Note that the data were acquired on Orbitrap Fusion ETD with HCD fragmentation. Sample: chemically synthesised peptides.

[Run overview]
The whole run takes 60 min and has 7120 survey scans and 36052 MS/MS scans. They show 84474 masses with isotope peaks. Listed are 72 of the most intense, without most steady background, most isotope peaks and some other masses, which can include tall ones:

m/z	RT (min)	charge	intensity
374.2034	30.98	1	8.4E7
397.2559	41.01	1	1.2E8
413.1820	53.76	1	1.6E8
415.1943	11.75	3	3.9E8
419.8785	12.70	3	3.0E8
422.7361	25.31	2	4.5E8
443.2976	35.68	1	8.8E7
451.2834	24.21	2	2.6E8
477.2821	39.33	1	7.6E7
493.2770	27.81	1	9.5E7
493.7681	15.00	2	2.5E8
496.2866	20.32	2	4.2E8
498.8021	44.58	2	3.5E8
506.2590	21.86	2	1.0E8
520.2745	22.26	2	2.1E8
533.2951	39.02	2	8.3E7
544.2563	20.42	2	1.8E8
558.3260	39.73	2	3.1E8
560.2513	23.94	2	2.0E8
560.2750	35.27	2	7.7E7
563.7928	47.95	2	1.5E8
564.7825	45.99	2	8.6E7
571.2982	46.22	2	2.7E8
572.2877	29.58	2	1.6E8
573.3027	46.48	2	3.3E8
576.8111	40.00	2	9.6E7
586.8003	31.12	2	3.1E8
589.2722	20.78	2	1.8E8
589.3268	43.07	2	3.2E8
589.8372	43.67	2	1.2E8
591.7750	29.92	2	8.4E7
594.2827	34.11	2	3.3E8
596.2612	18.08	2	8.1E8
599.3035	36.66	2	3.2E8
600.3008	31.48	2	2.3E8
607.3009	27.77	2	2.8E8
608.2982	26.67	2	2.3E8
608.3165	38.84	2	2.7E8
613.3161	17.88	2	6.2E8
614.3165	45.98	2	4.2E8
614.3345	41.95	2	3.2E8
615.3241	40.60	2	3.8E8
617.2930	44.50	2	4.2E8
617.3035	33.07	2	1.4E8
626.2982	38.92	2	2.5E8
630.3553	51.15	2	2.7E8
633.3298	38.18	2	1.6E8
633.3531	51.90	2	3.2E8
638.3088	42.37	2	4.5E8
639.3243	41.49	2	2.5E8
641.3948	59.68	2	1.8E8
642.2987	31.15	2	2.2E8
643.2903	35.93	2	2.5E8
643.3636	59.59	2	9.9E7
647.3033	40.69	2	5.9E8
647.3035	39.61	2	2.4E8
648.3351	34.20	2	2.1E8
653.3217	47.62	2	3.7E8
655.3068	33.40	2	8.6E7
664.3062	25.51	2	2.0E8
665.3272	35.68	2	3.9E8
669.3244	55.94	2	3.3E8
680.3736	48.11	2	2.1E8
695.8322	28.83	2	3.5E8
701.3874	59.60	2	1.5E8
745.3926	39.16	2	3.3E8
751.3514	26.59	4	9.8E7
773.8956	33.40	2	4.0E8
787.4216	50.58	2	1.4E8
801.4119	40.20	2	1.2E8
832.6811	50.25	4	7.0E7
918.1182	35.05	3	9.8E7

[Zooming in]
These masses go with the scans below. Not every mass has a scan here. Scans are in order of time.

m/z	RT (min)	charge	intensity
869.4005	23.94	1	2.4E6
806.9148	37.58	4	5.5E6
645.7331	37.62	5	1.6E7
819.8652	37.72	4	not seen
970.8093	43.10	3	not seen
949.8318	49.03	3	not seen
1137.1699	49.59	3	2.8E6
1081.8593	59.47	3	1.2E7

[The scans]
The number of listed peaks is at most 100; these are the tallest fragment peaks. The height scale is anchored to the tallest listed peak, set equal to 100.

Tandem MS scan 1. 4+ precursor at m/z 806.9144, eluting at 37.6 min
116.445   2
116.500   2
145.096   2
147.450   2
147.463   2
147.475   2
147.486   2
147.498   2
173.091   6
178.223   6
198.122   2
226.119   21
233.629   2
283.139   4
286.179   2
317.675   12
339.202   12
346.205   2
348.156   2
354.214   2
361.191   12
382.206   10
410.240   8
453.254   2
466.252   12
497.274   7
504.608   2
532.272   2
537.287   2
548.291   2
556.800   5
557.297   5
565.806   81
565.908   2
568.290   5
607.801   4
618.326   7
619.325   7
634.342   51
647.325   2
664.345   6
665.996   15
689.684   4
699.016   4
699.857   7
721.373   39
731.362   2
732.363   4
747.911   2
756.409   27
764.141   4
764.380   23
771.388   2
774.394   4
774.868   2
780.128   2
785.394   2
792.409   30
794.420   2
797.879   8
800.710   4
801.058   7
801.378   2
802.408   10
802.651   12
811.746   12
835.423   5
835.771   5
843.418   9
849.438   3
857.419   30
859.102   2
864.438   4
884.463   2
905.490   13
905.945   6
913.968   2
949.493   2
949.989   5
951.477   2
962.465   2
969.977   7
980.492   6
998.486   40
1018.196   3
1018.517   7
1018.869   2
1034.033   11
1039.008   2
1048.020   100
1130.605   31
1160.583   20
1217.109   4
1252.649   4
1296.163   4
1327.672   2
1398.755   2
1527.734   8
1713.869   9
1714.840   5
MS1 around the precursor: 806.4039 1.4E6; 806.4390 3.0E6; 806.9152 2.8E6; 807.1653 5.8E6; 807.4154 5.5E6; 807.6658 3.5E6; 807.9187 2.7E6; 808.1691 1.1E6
Identified fragments: y4 466.252, y4^2 233.629, y5 537.287, y6 634.342, y6^2 317.675, y7 721.373, y7^2 361.191, y8 792.409, y9 905.490, y9^2 453.254, y11 1130.605, y11^2 565.806, y15^2 756.409, y15^3 504.608, y16^2 849.438, y17^2 913.968, y18^2 949.493, y24^3 884.463, y26^3 951.477, y27^3 980.492, y28^3 1018.196, b2 173.091, b3 286.179, b11^2 607.801, b12 1327.672, b12^2 664.345, b13^2 699.857, b14 1527.734, b14^2 764.380, b15^2 857.419, b16^2 905.945, b17^2 969.977, b18^2 998.486, b18^3 665.996, b19^2 1048.020, b19^3 699.016, b20^3 731.362, b21^2 1160.583, b22^2 1217.109, b22^3 811.746, b23^2 1252.649, b23^3 835.423, b24^2 1296.163, b24^3 864.438, y8-H2O 774.394, y11-H2O^2 556.800, y11-NH3^2 557.297, b19-H2O^2 1039.008, a2 145.096, precursor-H2O^4 802.408, precursor-NH3^4 802.651, int(PQ-CO) 198.122, int(PQ) 226.119, int(PQG) 283.139, int(PQL) 339.202, int(PQGV) 382.206, int(PQLA) 410.240, int(PQLAS) 497.274, b23^3 iso1 835.771, y28^3 iso1 1018.517
Likeliest peptide: TALSNSPHSRYLAEWPQGVPQLASPAPGHR (confidence 99%)

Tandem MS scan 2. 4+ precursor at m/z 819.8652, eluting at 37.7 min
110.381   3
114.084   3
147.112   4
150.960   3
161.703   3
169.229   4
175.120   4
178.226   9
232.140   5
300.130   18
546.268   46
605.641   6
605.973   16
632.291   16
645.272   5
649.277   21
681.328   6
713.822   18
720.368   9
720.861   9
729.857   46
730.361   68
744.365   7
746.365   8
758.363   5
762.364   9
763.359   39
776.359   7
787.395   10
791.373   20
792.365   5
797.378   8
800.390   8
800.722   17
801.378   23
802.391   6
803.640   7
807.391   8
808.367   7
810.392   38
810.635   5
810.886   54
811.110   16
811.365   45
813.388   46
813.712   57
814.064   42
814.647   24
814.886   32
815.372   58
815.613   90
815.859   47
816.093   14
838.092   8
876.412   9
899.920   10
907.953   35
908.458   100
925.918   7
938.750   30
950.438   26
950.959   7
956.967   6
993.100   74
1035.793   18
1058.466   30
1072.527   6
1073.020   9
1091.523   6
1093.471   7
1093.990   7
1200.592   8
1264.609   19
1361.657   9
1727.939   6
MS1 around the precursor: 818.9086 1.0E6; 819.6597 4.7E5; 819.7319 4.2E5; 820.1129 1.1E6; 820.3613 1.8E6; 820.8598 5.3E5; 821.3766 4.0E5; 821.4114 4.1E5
Identified fragments: y1 175.120, y2 232.140, y9 1091.523, y9^2 546.268, y11^2 632.291, y12^2 713.822, y13^2 763.359, y15^2 899.920, y16^2 950.438, y25^3 938.750, y26^3 993.100, y27^3 1035.793, b3 300.130, b20^2 1093.471, y14-H2O^2 810.886, precursor-NH3^4 815.613, precursor-NH3^4 iso1 815.859, b20^2 iso1 1093.990
Likeliest peptide: NGQYGC[Carbamidomethyl]HPYAGTATC[Carbamidomethyl]LVYGDPHYVTFDGR (confidence 90%)

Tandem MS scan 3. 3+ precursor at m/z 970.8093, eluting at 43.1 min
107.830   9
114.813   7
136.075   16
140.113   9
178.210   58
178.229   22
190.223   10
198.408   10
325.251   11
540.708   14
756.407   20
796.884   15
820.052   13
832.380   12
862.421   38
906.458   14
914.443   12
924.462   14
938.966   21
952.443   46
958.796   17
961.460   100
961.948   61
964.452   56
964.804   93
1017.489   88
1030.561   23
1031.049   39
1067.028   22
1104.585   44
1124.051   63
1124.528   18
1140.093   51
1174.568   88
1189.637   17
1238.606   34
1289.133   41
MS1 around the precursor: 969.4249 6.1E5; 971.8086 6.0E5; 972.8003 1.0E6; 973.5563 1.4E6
Identified fragments: y14^2 796.884, y17^2 924.462, y19^2 1017.489, y21^2 1124.051, y22^2 1174.568, y23^2 1238.606, y24^2 1289.133, b21^2 1067.028, y9-NH3 1124.528, precursor-H2O^3 964.804, imm(Y) 136.075
Likeliest peptide: LGYTQTNVGEALAAVHGSEFSQTTIC[Carbamidomethyl]R (confidence 90%)

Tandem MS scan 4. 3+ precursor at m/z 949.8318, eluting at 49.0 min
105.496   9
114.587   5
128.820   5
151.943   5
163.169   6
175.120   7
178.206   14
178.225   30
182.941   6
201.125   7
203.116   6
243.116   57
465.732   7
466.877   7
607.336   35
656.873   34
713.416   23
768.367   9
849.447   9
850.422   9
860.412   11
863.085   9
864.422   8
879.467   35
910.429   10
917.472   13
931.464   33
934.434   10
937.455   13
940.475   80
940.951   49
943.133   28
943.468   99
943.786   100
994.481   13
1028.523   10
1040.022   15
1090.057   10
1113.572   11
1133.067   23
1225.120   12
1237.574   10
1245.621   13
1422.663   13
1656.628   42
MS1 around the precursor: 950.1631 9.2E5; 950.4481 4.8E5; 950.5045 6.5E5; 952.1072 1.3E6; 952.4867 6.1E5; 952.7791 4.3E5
Identified fragments: y1 175.120, y9 879.467, y10 994.481, y12 1237.574, y14 1422.663, y15^2 768.367, b11^2 465.732, b14^2 607.336, b15^2 656.873, b16^2 713.416, b22^2 1028.523, b24^2 1113.572, b25-H2O^2 1133.067
Likeliest peptide: GLGAGHPVPSGGILVLGQDQDSLGGGFSVR (confidence 90%)

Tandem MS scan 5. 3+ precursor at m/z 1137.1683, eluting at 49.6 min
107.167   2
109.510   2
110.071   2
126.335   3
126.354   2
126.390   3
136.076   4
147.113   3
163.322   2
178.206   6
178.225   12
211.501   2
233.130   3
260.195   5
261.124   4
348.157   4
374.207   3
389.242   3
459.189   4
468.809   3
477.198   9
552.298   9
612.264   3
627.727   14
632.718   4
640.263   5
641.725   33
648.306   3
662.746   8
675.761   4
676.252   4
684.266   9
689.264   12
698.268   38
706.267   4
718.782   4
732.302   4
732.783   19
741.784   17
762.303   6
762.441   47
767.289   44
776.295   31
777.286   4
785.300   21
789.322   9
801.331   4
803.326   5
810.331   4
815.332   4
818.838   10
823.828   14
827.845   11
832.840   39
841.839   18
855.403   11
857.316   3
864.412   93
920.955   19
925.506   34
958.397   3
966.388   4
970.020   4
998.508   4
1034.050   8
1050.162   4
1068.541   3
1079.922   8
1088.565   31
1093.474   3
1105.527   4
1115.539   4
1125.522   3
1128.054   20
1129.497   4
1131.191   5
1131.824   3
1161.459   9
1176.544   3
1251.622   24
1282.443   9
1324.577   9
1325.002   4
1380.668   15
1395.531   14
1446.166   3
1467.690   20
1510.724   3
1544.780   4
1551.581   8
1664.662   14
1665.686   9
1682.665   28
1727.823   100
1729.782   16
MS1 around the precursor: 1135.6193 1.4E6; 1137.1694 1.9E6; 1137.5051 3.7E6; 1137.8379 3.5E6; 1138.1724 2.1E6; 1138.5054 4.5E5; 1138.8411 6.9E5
Identified fragments: y1 147.113, y2 260.195, y3 389.242, y4 552.298, y6 762.441, y7 925.506, y8 1088.565, y9 1251.622, y10 1380.668, y11 1467.690, y13 1727.823, y13^2 864.412, y14^2 920.955, b8 857.316, b11 1282.443, b11^2 641.725, b12 1395.531, b12^2 698.268, b13^2 741.784, b14^2 785.300, b15 1682.665, b15^2 841.839, b19^2 1079.922, b20^2 1161.459, y13-H2O^2 855.403, b11-H2O^2 632.718, b12-H2O^2 689.264, b13-H2O^2 732.783, b14-H2O 1551.581, b14-H2O^2 776.295, b15-H2O 1664.662, b15-H2O^2 832.840, int(PY-CO) 233.130, int(PY) 261.124, int(PYS) 348.157, int(LPY) 374.207, int(PYSE) 477.198, int(PYSEY) 640.263, int(PYSEYY) 803.326, imm(H) 110.071, imm(Y) 136.076, b15-H2O iso1 1665.686
Likeliest peptide: ASQHC[Carbamidomethyl]GSEM[Oxidation]DYLSSLPYSEYYYPIYEIK (confidence 99%)

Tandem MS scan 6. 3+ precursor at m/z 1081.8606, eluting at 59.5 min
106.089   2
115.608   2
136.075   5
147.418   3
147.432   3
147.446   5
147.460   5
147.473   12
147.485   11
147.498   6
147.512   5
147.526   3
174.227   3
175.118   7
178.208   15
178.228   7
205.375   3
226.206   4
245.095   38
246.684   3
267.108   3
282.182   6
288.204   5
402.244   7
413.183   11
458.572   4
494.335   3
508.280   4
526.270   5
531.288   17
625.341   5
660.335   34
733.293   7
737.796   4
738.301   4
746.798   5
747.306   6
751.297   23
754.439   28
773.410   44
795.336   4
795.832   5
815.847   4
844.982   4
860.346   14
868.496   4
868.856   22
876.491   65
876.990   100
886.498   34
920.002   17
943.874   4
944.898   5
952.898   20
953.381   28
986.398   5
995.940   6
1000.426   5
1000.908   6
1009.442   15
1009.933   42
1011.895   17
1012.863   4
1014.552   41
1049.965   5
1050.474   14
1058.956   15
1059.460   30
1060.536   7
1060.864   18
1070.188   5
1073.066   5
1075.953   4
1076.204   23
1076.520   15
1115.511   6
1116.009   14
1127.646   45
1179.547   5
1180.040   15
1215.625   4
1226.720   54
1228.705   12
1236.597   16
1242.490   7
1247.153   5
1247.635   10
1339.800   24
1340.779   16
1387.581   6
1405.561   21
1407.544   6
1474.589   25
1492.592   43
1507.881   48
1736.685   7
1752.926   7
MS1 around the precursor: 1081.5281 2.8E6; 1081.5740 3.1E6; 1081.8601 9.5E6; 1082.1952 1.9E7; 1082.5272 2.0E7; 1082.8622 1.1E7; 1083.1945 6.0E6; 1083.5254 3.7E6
Identified fragments: y1 175.118, y2 288.204, y3 402.244, y4 531.288, y5 660.335, y6 773.410, y7 886.498, y8 1014.552, y9 1127.646, y10 1226.720, y11 1339.800, y13 1507.881, y13^2 754.439, y15^2 876.491, y16^2 920.002, y22^2 1247.153, b2 267.108, b7 751.297, b12 1242.490, b13 1405.561, b14 1492.592, b14^2 746.798, b15^2 795.336, b16 1736.685, b16^2 868.856, b18^2 952.898, b19^2 1009.442, b20^2 1058.956, b21^2 1115.511, b22^2 1179.547, y7-H2O 868.496, b7-H2O 733.293, b13-H2O 1387.581, b14-H2O 1474.589, b14-H2O^2 737.796, b14-NH3^2 738.301, b16-NH3^2 860.346, b18-H2O^2 943.874, b19-H2O^2 1000.426, b19-NH3^2 1000.908, b20-H2O^2 1049.965, b20-NH3^2 1050.474, precursor-CH4SO^3 1060.536, precursor-NH3^3 1076.204, int(PM[Oxidation]) 245.095, int(PAI) 282.182, int(PM[Oxidation]PA) 413.183, int(PAIVL) 494.335, int(PM[Oxidation]PAI) 526.270, int(PM[Oxidation]PAIV) 625.341, imm(Y) 136.075, b14^2 iso1 747.306, b15^2 iso1 795.832, y15^2 iso1 876.990, b20^2 iso1 1059.460, precursor-CH4SO^3 iso1 1060.864, b21^2 iso1 1116.009, y22^2 iso1 1247.635
Likeliest peptide: EHGPNTDPSGSYYSPM[Oxidation]PAIVLQILEENIR (confidence 99%)

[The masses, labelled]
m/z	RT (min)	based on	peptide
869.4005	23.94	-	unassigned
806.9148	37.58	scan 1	TALSNSPHSRYLAEWPQGVPQLASPAPGHR
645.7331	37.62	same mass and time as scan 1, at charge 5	TALSNSPHSRYLAEWPQGVPQLASPAPGHR
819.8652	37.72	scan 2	NGQYGC[Carbamidomethyl]HPYAGTATC[Carbamidomethyl]LVYGDPHYVTFDGR
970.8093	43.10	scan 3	LGYTQTNVGEALAAVHGSEFSQTTIC[Carbamidomethyl]R
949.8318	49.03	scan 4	GLGAGHPVPSGGILVLGQDQDSLGGGFSVR
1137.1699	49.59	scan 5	ASQHC[Carbamidomethyl]GSEM[Oxidation]DYLSSLPYSEYYYPIYEIK
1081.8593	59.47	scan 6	EHGPNTDPSGSYYSPM[Oxidation]PAIVLQILEENIR